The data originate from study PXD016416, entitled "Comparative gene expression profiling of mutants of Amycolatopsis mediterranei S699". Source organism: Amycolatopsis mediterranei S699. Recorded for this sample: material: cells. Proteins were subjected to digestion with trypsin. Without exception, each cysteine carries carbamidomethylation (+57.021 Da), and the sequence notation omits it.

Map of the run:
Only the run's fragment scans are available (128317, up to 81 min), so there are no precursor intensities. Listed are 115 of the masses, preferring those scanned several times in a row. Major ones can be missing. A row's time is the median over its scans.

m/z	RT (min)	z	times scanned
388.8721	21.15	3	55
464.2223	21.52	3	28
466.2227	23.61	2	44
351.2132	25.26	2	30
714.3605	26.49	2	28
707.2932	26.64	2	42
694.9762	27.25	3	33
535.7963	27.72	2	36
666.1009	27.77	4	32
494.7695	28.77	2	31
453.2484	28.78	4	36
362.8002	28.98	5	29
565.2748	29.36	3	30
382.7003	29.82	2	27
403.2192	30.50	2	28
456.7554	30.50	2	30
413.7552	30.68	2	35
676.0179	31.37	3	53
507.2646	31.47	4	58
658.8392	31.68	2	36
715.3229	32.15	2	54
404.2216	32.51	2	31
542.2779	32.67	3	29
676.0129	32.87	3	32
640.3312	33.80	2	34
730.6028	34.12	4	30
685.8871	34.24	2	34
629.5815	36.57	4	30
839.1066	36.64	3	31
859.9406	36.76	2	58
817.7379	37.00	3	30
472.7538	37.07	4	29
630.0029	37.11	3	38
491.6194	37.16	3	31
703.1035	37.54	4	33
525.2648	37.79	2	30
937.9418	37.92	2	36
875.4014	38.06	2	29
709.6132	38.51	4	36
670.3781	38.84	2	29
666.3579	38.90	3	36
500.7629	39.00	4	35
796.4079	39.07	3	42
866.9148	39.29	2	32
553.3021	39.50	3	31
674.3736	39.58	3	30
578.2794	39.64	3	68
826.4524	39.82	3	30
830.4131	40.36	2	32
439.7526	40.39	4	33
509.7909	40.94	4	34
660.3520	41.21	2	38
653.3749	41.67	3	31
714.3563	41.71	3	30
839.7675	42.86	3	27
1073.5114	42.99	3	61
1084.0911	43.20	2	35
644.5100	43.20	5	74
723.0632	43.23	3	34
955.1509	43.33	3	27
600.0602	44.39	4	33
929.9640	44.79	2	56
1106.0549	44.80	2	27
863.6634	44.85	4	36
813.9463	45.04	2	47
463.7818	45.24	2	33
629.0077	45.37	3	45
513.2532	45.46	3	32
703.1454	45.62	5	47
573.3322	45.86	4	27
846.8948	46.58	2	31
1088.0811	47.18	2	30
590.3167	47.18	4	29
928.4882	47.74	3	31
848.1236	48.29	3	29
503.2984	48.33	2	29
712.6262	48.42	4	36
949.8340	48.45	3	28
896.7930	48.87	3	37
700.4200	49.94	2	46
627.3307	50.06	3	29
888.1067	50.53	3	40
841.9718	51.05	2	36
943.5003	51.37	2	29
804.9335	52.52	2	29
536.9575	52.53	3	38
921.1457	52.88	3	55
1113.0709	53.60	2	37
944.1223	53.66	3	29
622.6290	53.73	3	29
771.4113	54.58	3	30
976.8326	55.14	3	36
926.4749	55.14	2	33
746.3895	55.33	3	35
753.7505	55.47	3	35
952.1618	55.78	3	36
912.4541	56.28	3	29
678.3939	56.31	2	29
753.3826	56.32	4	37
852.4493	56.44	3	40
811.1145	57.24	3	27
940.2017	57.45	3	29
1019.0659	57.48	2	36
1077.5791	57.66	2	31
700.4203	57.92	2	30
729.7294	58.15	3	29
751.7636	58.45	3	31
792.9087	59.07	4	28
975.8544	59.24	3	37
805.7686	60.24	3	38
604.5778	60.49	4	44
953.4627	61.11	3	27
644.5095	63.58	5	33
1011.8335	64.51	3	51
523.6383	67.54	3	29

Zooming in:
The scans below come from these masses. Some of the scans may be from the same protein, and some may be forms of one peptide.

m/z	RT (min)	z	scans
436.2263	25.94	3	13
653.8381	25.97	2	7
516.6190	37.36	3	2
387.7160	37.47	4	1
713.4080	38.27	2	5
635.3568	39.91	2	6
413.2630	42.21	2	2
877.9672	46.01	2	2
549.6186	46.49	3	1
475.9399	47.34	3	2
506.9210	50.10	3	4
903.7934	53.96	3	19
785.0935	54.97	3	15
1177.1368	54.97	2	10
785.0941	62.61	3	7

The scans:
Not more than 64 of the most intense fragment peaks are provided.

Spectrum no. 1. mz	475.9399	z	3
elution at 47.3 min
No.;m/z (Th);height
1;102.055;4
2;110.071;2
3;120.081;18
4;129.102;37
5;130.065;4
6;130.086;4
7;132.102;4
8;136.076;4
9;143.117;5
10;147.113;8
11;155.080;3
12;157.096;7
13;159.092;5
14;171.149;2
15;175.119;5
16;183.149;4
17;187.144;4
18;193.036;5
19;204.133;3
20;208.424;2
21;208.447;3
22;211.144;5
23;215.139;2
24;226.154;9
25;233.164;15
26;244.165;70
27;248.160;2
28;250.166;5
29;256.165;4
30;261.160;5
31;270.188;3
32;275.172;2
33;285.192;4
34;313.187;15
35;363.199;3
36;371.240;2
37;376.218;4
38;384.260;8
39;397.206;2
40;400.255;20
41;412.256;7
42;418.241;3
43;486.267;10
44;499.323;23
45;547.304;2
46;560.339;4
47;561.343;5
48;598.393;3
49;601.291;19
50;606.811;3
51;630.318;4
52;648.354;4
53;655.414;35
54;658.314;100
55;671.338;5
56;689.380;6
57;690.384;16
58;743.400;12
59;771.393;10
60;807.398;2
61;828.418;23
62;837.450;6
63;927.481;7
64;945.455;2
Interpreted peaks:
y1 +K	147.113
y2 +P	244.165
y4 +GV	400.255
y5 +V	499.323
y5 2+	250.166
y6 +V	598.393
y7 +G	655.414
b2 +RL	270.188
b3 +T	371.240
b4 +D	486.267
b5 +D	601.291
b6 +G	658.314
b7 +I	771.393
b8 +G	828.418
b9 +V	927.481
y1-H2O	129.102
y1-NH3	130.086
y2-H2O	226.154
a6	630.318
a7	743.400
internal GV	157.096
internal LT-CO	187.144
internal LT	215.139
internal GVV	256.165
internal GVVG	313.187
First choice: RLTDDGIGVVGVPK - 99%
Further peaks fit a co-eluting peptide: LFELATAGK, charge 2, m/z 475.27; its peaks: y2 204.133, b2 261.160, y3 275.172, y4 376.218, y6 560.339, y7 689.380

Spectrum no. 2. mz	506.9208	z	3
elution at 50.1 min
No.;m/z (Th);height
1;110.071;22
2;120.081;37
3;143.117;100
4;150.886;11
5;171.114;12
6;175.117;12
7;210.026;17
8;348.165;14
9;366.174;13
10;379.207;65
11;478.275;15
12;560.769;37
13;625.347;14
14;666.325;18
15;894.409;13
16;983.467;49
Interpreted peaks:
y1 +R	175.117
y3 +GF	379.207
y4 +V	478.275
y5 +F	625.347
y8 +GWD	983.467
y9 2+ +H	560.769
b2 +GI	171.114
b8	894.409
a2	143.117
internal EVH-H2O	348.165
internal EVH	366.174
Imm-H	110.071
Imm-F	120.081
First choice: GIEVHGWDFVGFR - 99%

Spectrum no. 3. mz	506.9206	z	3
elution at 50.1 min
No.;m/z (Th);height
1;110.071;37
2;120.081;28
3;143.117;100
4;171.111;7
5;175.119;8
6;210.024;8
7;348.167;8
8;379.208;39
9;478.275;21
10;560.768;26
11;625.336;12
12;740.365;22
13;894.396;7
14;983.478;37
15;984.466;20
The same precursor as scan 2 and at about the same time. Shared peaks include that scan's b2, b8, y1, y3, y4, y5, y8 and y9 2+.
Interpreted peaks:
y1 +R	175.119
y3 +GF	379.208
y4 +V	478.275
y5 +F	625.336
y6 +D	740.365
y8 +GW	983.478
y9 2+ +H	560.768
b2 +GI	171.111
b8	894.396
a2	143.117
Imm-H	110.071
Imm-F	120.081
First choice: GIEVHGWDFVGFR - 99%

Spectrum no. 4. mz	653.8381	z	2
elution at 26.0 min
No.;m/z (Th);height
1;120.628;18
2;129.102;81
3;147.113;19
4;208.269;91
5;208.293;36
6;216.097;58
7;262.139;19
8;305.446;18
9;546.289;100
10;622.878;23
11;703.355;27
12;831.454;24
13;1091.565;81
Interpreted peaks:
y1 +K	147.113
y2 +D	262.139
y7	703.355
y8 +K	831.454
y10 +PY	1091.565
y10 2+	546.289
b2 +TN	216.097
y1-H2O	129.102
First choice: TNPYKVEGGVDK - 90%

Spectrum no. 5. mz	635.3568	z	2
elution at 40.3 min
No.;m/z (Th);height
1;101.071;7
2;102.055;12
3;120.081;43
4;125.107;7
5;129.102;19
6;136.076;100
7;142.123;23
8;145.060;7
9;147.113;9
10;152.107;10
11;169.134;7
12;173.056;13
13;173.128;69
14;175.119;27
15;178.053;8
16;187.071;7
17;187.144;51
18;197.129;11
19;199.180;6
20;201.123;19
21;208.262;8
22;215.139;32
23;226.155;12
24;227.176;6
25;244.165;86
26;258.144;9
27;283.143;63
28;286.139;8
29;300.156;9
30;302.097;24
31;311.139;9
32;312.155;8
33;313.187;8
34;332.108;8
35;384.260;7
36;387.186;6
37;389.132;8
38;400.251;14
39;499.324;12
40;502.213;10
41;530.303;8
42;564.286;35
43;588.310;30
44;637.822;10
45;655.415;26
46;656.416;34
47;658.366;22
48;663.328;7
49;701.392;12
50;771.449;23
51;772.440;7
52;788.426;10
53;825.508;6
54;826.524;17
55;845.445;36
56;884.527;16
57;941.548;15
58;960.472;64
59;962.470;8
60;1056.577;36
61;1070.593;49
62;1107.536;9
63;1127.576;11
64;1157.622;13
Compared with scan 1, this peptide measures about 156.10 Da lighter. Recurring here: that scan's y1, y2, y4, y5 and y7. Shifted by that mass: scan 1's b3 to 215.139 (b2 here), b6 to 502.213 (b5 here).
Interpreted peaks:
y1 +K	147.113
y2 +P	244.165
y4 +GV	400.251
y5 +V	499.324
y7 +GV	655.415
y9 +GI	825.508
b2 +LT	215.139
b5 +DDG	502.213
y1-H2O	129.102
y2-H2O	226.155
b2-H2O	197.129
b3-H2O	312.155
a2	187.144
internal DGI	286.139
internal GVVG	313.187
internal TDD	332.108
internal TDDG	389.132
First choice: LTDDGIGVVGVPK - 99%
Further peaks fit a co-eluting peptide: TVGELIQNQIR, charge 2, m/z 635.86; its peaks: y1 175.119, b2 201.123, b3 258.144, b4 387.186, y4 530.303, y5 658.366, y6 771.449, y7 884.527, y9 1070.593

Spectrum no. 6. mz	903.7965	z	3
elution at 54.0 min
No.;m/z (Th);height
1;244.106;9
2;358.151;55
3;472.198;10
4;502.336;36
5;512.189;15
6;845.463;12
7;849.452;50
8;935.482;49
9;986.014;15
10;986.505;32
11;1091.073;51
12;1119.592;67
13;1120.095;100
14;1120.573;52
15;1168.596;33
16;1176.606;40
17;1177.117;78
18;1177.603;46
Interpreted peaks:
y4	502.336
y7 +VED	845.463
y15 2+	849.452
y17 2+ +GD	935.482
y18 2+ +T	986.014
y20 2+ +PL	1091.073
y21 2+ +G	1119.592
y22 2+ +N	1176.606
b3 +NGW	358.151
b4 +N	472.198
b5-NH3	512.189
internal GW	244.106
y21 2+ 13C	1120.095
y22 2+ 13C	1177.117
First choice: NGWNGPLTGDSRPLGLNDVEDILTR - 90%

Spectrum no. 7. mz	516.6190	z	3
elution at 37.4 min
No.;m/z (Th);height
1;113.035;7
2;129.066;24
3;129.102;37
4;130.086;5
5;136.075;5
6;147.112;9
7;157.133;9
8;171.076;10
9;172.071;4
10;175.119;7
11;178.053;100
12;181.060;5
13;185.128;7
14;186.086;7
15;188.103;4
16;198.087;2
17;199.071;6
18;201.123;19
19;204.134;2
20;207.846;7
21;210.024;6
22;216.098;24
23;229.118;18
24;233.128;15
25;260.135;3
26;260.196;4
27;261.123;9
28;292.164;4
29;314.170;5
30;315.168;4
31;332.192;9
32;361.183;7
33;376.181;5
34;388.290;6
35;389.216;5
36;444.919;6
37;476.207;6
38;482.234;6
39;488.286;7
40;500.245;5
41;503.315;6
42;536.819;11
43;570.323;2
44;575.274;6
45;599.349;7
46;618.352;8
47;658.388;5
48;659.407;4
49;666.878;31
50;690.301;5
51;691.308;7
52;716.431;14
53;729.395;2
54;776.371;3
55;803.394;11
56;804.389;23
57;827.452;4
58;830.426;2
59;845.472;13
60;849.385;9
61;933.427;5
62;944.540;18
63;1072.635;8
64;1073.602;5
Against scan 4, this peptide measures about 241.17 Da heavier. Recurring here: that scan's b2 and y1. Moved by the same mass, divided by the ion's charge: scan 4's y2 to 503.315 (y4 here), y7 to 944.540 (y9 here), y8 to 1072.635 (y10 here), y10 2+ to 666.878 (y12 2+ here).
Interpreted peaks:
y1 +K	147.112
y2 +I	260.196
y3 +K	388.290
y4 +D	503.315
y6 +GV	659.407
y7 +G	716.431
y8 +E	845.472
y9 +V	944.540
y10 +K	1072.635
y10 2+	536.819
y11 2+ +Y	618.352
y12 2+ +P	666.878
y12 3+	444.919
b2 +TN	216.098
b4 +PY	476.207
y1-H2O	129.102
y1-NH3	130.086
y8-H2O	827.452
b2-H2O	198.087
b2-NH3	199.071
a2	188.103
internal PYK	389.216
internal PYKV	488.286
Imm-Y	136.075
First choice: TNPYKVEGGVDKIK - 99%

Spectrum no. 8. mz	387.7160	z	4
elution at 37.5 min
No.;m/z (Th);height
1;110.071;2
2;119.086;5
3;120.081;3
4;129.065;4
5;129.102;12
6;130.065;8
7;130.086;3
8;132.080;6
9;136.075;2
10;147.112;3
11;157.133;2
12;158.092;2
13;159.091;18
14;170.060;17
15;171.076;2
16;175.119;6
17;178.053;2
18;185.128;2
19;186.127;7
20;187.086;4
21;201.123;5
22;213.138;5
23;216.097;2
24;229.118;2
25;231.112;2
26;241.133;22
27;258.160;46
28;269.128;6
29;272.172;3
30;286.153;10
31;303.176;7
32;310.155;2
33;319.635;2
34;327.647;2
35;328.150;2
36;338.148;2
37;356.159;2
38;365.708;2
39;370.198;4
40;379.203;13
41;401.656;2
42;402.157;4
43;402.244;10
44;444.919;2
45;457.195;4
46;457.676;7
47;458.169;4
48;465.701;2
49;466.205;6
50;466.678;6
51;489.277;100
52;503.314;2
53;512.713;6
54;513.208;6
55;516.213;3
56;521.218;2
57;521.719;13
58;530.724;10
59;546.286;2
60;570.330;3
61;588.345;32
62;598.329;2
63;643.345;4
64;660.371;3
Same neutral mass as scan 7, at another charge and at about the same time. Recurring here: scan 7's b2, y1, y4 and y12 3+.
Interpreted peaks:
y1 +K	147.112
y4 +DKI	503.314
y12 3+	444.919
b2 +TN	216.097
y1-H2O	129.102
y1-NH3	130.086
Imm-Y	136.075
First choice: TNPYKVEGGVDKIK - 60%

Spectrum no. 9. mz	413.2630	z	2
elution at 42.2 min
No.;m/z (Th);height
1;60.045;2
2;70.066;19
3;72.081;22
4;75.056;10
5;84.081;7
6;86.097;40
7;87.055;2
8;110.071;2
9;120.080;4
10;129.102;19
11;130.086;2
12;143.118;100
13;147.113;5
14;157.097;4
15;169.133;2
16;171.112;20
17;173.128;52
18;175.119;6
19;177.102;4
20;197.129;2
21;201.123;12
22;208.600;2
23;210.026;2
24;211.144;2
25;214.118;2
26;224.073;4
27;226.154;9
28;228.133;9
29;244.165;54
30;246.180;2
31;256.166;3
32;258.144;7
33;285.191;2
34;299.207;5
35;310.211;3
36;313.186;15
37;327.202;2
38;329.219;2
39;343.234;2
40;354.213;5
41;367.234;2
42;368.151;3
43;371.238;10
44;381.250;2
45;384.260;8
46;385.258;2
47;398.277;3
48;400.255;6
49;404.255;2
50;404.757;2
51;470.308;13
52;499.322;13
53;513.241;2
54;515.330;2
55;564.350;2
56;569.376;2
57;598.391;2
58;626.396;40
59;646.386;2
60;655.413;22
Against scan 5, the neutral mass is about 444.19 Da lighter. Recurring here: that scan's y1, y2, y4, y5 and y7.
Interpreted peaks:
y1 +K	147.113
y2 +P	244.165
y3 +V	343.234
y4 +G	400.255
y5 +V	499.322
y6 +V	598.391
y7 +G	655.413
b2 +GI	171.112
b3 +G	228.133
b4 +V	327.202
y1-H2O	129.102
y1-NH3	130.086
y2-H2O	226.154
b7-H2O	564.350
a2	143.118
a4	299.207
parent-H2O 2+	404.255
internal GV	157.097
internal VP-CO	169.133
internal VP	197.129
internal GVV	256.166
internal GVVG	313.186
Imm-P	70.066
Imm-V	72.081
Imm-K-NH3	84.081
Imm-L/I	86.097
First choice: GIGVVGVPK - 99%

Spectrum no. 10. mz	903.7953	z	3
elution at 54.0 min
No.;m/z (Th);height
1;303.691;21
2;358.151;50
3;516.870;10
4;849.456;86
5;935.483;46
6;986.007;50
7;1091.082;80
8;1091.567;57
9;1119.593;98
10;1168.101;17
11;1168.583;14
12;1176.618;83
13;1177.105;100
The same precursor as scan 6 and at about the same time. Recurring here: that scan's b3, y15 2+, y17 2+, y18 2+, y20 2+, y21 2+ and y22 2+.
Interpreted peaks:
y15 2+	849.456
y17 2+ +GD	935.483
y18 2+ +T	986.007
y20 2+ +PL	1091.082
y21 2+ +G	1119.593
y22 2+ +N	1176.618
b3 +NGW	358.151
y22-NH3 2+	1168.101
First choice: NGWNGPLTGDSRPLGLNDVEDILTR - 90%

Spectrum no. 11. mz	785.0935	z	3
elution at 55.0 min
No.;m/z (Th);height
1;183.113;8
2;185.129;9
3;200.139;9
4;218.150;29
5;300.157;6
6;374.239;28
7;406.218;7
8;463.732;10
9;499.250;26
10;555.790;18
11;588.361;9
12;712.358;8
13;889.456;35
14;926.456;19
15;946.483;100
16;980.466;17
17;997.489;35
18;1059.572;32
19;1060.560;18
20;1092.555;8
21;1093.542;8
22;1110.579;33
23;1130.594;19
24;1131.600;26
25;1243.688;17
Interpreted peaks:
y2 +AK	218.150
y4 +GV	374.239
y6 +TL	588.361
y9 +GED	889.456
y10 +G	946.483
y11 +I	1059.572
y12 +A	1130.594
y13 +I	1243.688
b7	712.358
b9 +VD	926.456
b10 +A	997.489
b11 +L	1110.579
b10-NH3	980.466
b11-H2O	1092.555
b11-NH3	1093.542
a2	200.139
internal LA	185.129
internal LAD	300.157
y12 13C	1131.600
First choice: QVLADQGVDALIAIGGEDTLGVAK - 90%

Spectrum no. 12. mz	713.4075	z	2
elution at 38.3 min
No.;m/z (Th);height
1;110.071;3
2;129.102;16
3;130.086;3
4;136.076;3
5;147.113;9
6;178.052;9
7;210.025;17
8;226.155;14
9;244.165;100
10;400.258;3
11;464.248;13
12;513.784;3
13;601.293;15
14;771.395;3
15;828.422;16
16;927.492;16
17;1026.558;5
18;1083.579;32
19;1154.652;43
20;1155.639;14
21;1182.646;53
The same neutral mass as scan 1, in a different charge state, but 9 min earlier. Shared peaks include scan 1's b5, b7, b8, b9, y1, y2 and y4.
Interpreted peaks:
y1 +K	147.113
y2 +P	244.165
y4 +GV	400.258
b5	601.293
b7 +GI	771.395
b8 +G	828.422
b9 +V	927.492
b9 2+	464.248
b10 +V	1026.558
b10 2+	513.784
b11 +G	1083.579
b12 +V	1182.646
y1-H2O	129.102
y1-NH3	130.086
y2-H2O	226.155
a12	1154.652
First choice: RLTDDGIGVVGVPK - 99%

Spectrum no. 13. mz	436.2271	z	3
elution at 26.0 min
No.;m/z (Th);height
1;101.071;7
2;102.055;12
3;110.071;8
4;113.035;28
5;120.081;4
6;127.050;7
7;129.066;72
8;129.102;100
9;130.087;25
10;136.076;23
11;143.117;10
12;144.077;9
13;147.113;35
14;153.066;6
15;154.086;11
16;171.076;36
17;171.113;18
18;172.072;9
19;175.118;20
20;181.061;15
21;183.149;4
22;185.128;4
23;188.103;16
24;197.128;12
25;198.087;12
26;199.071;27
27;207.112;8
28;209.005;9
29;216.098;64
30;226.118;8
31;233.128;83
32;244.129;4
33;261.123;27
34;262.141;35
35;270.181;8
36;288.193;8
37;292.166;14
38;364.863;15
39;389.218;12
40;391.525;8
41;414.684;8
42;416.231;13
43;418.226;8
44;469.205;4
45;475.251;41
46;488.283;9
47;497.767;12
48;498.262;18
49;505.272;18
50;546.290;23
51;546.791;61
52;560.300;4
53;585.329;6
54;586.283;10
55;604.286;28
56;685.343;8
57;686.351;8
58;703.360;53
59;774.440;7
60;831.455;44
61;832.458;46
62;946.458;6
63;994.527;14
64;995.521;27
Same neutral mass as scan 4, at another charge and at about the same time. Shared peaks include that scan's b2, y1, y2, y7, y8 and y10 2+.
Interpreted peaks:
y1 +K	147.113
y2 +D	262.141
y4 +GV	418.226
y5 +G	475.251
y6 +E	604.286
y7 +V	703.360
y8 +K	831.455
y8 2+	416.231
y9 +Y	994.527
y9 2+	497.767
y10 2+ +P	546.290
b2 +TN	216.098
b9	946.458
y1-H2O	129.102
y1-NH3	130.087
y2-H2O	244.129
y6-H2O	586.283
y7-H2O	685.343
b2-H2O	198.087
b2-NH3	199.071
b6-NH3	686.351
a2	188.103
internal PYK	389.218
internal PYKV	488.283
Imm-E	102.055
Imm-Y	136.076
y8 13C	832.458
First choice: TNPYKVEGGVDK - 99%

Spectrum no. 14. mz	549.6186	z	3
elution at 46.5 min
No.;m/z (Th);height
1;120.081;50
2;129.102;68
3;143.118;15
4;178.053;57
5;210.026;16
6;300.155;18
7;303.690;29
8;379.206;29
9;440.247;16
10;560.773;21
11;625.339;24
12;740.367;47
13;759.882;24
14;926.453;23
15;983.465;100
Relative to scan 2, this peptide measures about 128.09 Da heavier. Recurring here: scan 2's y3, y5, y8 and y9 2+.
Interpreted peaks:
y3 +GFR	379.206
y5 +FV	625.339
y6 +D	740.367
y7 +W	926.453
y8 +G	983.465
y9 2+ +H	560.773
y13 2+	759.882
internal GIE	300.155
Imm-F	120.081
First choice: KGIEVHGWDFVGFR - 99%

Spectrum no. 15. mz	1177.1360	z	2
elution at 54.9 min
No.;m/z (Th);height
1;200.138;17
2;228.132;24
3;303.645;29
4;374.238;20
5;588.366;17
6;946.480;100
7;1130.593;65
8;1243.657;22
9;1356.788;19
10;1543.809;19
The same neutral mass as scan 11, at another charge and at about the same time. Recurring here: scan 11's y4, y6, y10 and y12.
Interpreted peaks:
y4	374.238
y6 +TL	588.366
y10	946.480
y12 +AI	1130.593
y14 +LI	1356.788
b2 +QV	228.132
a2	200.138
First choice: QVLADQGVDALIAIGGEDTLGVAK - 90%

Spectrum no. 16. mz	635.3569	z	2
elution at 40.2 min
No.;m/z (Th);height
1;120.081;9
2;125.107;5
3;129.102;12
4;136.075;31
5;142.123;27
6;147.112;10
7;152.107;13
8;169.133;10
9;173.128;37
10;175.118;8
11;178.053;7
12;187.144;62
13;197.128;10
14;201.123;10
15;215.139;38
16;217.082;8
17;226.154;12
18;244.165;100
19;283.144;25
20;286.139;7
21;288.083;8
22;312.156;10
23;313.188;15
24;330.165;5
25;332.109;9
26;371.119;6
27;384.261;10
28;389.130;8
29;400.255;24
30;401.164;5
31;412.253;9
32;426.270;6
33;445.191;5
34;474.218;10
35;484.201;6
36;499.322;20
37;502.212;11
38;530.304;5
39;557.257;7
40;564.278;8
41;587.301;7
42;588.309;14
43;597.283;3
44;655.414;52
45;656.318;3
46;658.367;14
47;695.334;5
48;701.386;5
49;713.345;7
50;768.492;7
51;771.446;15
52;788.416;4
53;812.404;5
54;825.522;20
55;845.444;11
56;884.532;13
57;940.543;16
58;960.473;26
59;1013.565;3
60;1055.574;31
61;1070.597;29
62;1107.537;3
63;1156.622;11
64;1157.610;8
The same precursor as scan 5 and at about the same time. Shared peaks include scan 5's b2, b5, y1, y2, y4, y5, y7 and y9.
Interpreted peaks:
y1 +K	147.112
y2 +P	244.165
y4 +GV	400.255
y5 +V	499.322
y7 +GV	655.414
y8 +I	768.492
y9 +G	825.522
y10 +D	940.543
y11 +D	1055.574
y12 +T	1156.622
b2 +LT	215.139
b3 +D	330.165
b4 +D	445.191
b5 +G	502.212
y1-H2O	129.102
y2-H2O	226.154
b2-H2O	197.128
b3-H2O	312.156
b5-H2O	484.201
b6-H2O	597.283
a2	187.144
a5	474.218
internal TD	217.082
internal DGI	286.139
internal DDG	288.083
internal GVVG	313.188
internal TDD	332.109
internal TDDG	389.130
internal DDGI	401.164
First choice: LTDDGIGVVGVPK - 99%
Further peaks fit a co-eluting peptide: TVGELIQNQIR, charge 2, m/z 635.86; its peaks: y1 175.118, b2 201.123, y4 530.304, y6 771.446, y7 884.532, y8 1013.565, y9 1070.597

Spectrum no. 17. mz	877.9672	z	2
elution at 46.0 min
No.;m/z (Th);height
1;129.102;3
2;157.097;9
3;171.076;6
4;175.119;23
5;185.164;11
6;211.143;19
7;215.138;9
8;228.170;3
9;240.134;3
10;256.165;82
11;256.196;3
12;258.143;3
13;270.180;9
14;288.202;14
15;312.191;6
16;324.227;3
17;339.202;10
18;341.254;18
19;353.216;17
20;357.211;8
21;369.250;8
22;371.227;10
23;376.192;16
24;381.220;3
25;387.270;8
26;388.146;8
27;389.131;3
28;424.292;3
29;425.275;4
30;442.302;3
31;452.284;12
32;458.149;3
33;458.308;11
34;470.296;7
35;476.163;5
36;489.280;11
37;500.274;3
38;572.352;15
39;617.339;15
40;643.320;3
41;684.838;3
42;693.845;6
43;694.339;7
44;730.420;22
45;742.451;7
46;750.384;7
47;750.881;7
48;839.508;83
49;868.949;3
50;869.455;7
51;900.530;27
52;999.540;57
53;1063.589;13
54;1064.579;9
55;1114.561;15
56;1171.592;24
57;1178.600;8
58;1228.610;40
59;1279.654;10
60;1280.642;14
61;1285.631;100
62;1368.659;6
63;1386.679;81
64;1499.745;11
Interpreted peaks:
y1 +R	175.119
y2 +I	288.202
y3 +V	387.270
y4 +A	458.308
y5 +N	572.352
y7 +GL	742.451
y8 +P	839.508
y9 +C	999.540
y9 2+	500.274
y10 +D	1114.561
y11 +G	1171.592
y12 +G	1228.610
y13 +G	1285.631
y13 2+	643.320
y14 +T	1386.679
y14 2+	693.845
y15 2+ +L	750.384
b2 +VG	157.097
b3 +V	256.165
b4 +L	369.250
b5 +T	470.296
b15	1368.659
y14-H2O 2+	684.838
b5-H2O	452.284
a2	129.102
a3	228.170
a4	341.254
a5	442.302
parent-NH3 2+	869.455
internal LT	215.138
internal GVL	270.180
internal GVLT	371.227
y15 2+ 13C	750.881
First choice: VGVLTGGGDCPGLNAVIR - 99%

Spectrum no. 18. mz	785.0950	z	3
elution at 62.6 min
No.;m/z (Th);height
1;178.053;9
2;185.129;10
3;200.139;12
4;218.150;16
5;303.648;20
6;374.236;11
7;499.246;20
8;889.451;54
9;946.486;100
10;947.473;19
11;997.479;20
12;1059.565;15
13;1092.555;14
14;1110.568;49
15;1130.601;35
The same precursor as scan 11, but 8 min later. Recurring here: that scan's b10, b11, y2, y4, y9, y10, y11 and y12.
Interpreted peaks:
y2 +AK	218.150
y4 +GV	374.236
y9	889.451
y10 +G	946.486
y11 +I	1059.565
y12 +A	1130.601
b10	997.479
b11 +L	1110.568
b11-H2O	1092.555
a2	200.139
internal LA	185.129
First choice: QVLADQGVDALIAIGGEDTLGVAK - 90%

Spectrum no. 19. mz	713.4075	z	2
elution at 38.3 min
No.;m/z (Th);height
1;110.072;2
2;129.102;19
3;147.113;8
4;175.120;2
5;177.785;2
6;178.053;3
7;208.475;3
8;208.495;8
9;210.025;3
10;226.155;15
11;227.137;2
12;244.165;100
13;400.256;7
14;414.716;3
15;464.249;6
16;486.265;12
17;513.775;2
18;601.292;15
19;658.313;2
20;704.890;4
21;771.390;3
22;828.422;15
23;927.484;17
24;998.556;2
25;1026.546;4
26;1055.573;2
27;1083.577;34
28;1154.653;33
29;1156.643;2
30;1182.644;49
The same precursor as scan 12 and at about the same time. Recurring here: that scan's b9 2+, b10, b10 2+, b11, b12, y1, y2 and y4.
Interpreted peaks:
y1 +K	147.113
y2 +P	244.165
y4 +GV	400.256
y11	1055.573
b4	486.265
b5 +D	601.292
b6 +G	658.313
b7 +I	771.390
b8 +G	828.422
b8 2+	414.716
b9 +V	927.484
b9 2+	464.249
b10 +V	1026.546
b10 2+	513.775
b11 +G	1083.577
b12 +V	1182.644
y1-H2O	129.102
y2-H2O	226.155
y2-NH3	227.137
a10	998.556
a12	1154.653
parent-NH3 2+	704.890
First choice: RLTDDGIGVVGVPK - 99%

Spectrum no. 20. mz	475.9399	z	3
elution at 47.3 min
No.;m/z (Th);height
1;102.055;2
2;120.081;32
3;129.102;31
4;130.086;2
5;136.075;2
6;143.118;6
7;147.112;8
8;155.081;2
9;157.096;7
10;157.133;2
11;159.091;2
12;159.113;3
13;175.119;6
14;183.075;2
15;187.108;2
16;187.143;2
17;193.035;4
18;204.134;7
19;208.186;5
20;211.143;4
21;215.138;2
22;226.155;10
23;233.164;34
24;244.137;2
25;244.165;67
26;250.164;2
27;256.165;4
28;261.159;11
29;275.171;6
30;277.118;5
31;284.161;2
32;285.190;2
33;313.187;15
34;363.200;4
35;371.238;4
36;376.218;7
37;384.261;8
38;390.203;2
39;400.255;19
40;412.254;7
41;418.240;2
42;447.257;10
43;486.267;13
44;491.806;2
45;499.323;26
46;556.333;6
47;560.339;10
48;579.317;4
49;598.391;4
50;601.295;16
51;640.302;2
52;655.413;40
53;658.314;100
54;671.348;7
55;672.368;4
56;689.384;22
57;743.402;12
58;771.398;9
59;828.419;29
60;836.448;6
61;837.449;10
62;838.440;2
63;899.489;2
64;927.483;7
The same precursor as scan 1 and at about the same time. Recurring here: scan 1's b9, y1, y2, y4, y5, y5 2+, y6 and y7.
Interpreted peaks:
y1 +K	147.112
y2 +P	244.165
y4 +GV	400.255
y5 +V	499.323
y5 2+	250.164
y6 +V	598.391
y7 +G	655.413
b3 +RLT	371.238
b4 +D	486.267
b5 +D	601.295
b6 +G	658.314
b7 +I	771.398
b8 +G	828.419
b9 +V	927.483
y1-H2O	129.102
y1-NH3	130.086
y2-H2O	226.155
b6-H2O	640.302
a7	743.402
a9	899.489
internal GV	157.096
internal LT-CO	187.143
internal LT	215.138
internal GVV	256.165
internal GVVG	313.187
First choice: RLTDDGIGVVGVPK - 99%
Further peaks fit a co-eluting peptide: LFELATAGK, charge 2, m/z 475.27; its peaks: y2 204.134, b2 261.159, y3 275.171, y4 376.218, b3 390.203, y5 447.257, y6 560.339, y7 689.384, y8 836.448

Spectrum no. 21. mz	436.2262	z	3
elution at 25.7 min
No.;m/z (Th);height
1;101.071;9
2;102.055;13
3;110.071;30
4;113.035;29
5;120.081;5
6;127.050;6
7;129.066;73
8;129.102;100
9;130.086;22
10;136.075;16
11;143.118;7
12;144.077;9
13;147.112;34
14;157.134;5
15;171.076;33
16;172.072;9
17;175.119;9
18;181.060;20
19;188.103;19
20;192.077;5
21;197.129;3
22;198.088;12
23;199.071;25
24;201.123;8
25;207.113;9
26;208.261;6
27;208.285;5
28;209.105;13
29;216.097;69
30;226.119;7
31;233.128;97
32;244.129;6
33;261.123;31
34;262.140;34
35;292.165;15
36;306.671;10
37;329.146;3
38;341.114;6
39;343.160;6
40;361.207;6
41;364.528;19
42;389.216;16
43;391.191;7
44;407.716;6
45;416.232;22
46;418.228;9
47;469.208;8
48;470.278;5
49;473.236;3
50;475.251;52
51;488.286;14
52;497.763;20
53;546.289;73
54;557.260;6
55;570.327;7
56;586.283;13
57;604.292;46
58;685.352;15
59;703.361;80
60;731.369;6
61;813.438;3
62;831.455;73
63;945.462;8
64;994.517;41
The same precursor as scan 13 and at about the same time. Shared peaks include that scan's y5, y6, y7, y8, y8 2+, y9, y9 2+ and y10 2+.
Interpreted peaks:
y1 +K	147.112
y2 +D	262.140
y3 +V	361.207
y4 +G	418.228
y5 +G	475.251
y6 +E	604.292
y7 +V	703.361
y8 +K	831.455
y8 2+	416.232
y9 +Y	994.517
y9 2+	497.763
y10 2+ +P	546.289
y10 3+	364.528
b2 +TN	216.097
y1-H2O	129.102
y1-NH3	130.086
y2-H2O	244.129
y6-H2O	586.283
y7-H2O	685.352
y8-H2O	813.438
b2-H2O	198.088
b2-NH3	199.071
a2	188.103
internal PY-CO	233.128
internal PY	261.123
internal YK	292.165
internal GGVD	329.146
internal VEGG	343.160
internal PYK	389.216
internal PYKV	488.286
Imm-E	102.055
Imm-Y	136.075
First choice: TNPYKVEGGVDK - 99%

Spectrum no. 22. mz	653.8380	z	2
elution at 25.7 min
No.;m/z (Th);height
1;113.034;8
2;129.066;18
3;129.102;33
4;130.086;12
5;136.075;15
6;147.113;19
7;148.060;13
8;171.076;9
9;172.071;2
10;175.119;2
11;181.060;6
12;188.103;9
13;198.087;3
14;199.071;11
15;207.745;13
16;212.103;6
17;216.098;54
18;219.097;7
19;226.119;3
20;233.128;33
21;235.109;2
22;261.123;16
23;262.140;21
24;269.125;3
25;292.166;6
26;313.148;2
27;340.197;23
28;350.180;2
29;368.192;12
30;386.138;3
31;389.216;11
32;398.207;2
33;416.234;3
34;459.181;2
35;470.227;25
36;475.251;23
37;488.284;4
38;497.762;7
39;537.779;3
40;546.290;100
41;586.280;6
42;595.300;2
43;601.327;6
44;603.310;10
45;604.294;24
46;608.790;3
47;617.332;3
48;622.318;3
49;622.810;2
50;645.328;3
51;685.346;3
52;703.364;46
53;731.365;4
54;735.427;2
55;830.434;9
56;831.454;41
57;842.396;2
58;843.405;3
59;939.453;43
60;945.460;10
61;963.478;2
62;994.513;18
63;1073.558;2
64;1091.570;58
Same precursor as scan 4 and at about the same time. The peaks in common include that scan's b2, y1, y2, y8, y10 and y10 2+.
Interpreted peaks:
y1 +K	147.113
y2 +D	262.140
y5 +GGV	475.251
y6 +E	604.294
y8 +KV	831.454
y8 2+	416.234
y9 +Y	994.513
y9 2+	497.762
y10 +P	1091.570
y10 2+	546.290
y11 2+ +N	603.310
b2 +TN	216.098
b3 +P	313.148
y1-H2O	129.102
y1-NH3	130.086
y6-H2O	586.280
y7-H2O	685.346
y10-H2O	1073.558
y10-NH3 2+	537.779
b2-H2O	198.087
b2-NH3	199.071
b4-NH3	459.181
a2	188.103
parent-NH3 2+	645.328
internal NP	212.103
internal PY-CO	233.128
internal PY	261.123
internal YK	292.166
internal PYK	389.216
internal PYKV	488.284
internal PYKVE	617.332
Imm-Y	136.075
First choice: TNPYKVEGGVDK - 99%

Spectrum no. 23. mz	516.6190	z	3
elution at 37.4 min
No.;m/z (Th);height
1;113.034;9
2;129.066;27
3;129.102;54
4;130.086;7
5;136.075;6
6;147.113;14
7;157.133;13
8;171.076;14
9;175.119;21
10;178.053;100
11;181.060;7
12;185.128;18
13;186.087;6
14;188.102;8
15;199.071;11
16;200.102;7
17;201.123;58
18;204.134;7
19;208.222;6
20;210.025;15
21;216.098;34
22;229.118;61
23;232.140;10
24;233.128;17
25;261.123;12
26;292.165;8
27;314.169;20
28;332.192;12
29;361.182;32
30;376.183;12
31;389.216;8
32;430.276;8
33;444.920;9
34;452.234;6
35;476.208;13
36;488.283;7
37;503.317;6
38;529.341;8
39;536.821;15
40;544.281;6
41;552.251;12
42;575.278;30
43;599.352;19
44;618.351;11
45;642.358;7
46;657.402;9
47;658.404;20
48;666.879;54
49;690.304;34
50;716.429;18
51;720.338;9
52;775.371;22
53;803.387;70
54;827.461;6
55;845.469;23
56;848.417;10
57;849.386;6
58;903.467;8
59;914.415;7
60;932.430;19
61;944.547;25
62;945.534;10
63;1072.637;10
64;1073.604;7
Same precursor as scan 7 and at about the same time. The peaks in common include that scan's y7, y8, y9, y10, y10 2+, y11 2+, y12 2+ and y12 3+.
Interpreted peaks:
y1 +K	147.113
y4 +DKI	503.317
y7 +GGV	716.429
y8 +E	845.469
y9 +V	944.547
y10 +K	1072.637
y10 2+	536.821
y11 2+ +Y	618.351
y12 2+ +P	666.879
y12 3+	444.920
b2 +TN	216.098
b4 +PY	476.208
y1-H2O	129.102
y1-NH3	130.086
y8-H2O	827.461
b2-NH3	199.071
a2	188.102
internal PYK	389.216
internal PYKV	488.283
Imm-Y	136.075
First choice: TNPYKVEGGVDKIK - 99%
Further peaks fit a co-eluting peptide: VELDVDGER, charge 2, m/z 516.25; its peaks: y1 175.119, b2 229.118, y3 361.182, y5 575.278, y6 690.304, y7 803.387, y8 932.430

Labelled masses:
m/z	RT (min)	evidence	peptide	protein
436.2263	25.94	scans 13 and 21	TNPYKVEGGVDK	pfp
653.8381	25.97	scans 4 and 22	TNPYKVEGGVDK	pfp
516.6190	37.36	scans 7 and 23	TNPYKVEGGVDKIK	pfp
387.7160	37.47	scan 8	TNPYKVEGGVDKIK (uncertain)	pfp, if the peptide is right
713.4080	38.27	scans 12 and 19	RLTDDGIGVVGVPK	pfp
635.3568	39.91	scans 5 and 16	LTDDGIGVVGVPK	pfp
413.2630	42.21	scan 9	GIGVVGVPK	pfp
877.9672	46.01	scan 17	VGVLTGGGDCPGLNAVIR	pfp
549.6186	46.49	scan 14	KGIEVHGWDFVGFR	pfp
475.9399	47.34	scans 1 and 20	RLTDDGIGVVGVPK	pfp
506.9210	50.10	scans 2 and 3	GIEVHGWDFVGFR	pfp
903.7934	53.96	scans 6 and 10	NGWNGPLTGDSRPLGLNDVEDILTR	pfp
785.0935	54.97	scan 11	QVLADQGVDALIAIGGEDTLGVAK	pfp
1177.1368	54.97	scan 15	QVLADQGVDALIAIGGEDTLGVAK	pfp
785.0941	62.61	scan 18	QVLADQGVDALIAIGGEDTLGVAK	pfp

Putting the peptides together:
- Scans 1, 2, 3, 4, 5, 6, 7, 9, 10, 11, 12, 13, 14, 15, 16, 17, 18, 19, 20, 21, 22 and 23: 10 peptides of Pyrophosphate--fructose 6-phosphate 1-phosphotransferase (pfp, Q9AGC0). These scans cover residues 3-20, 25-63 and 73-124 of its 341 residues. Scan 8 may belong here too.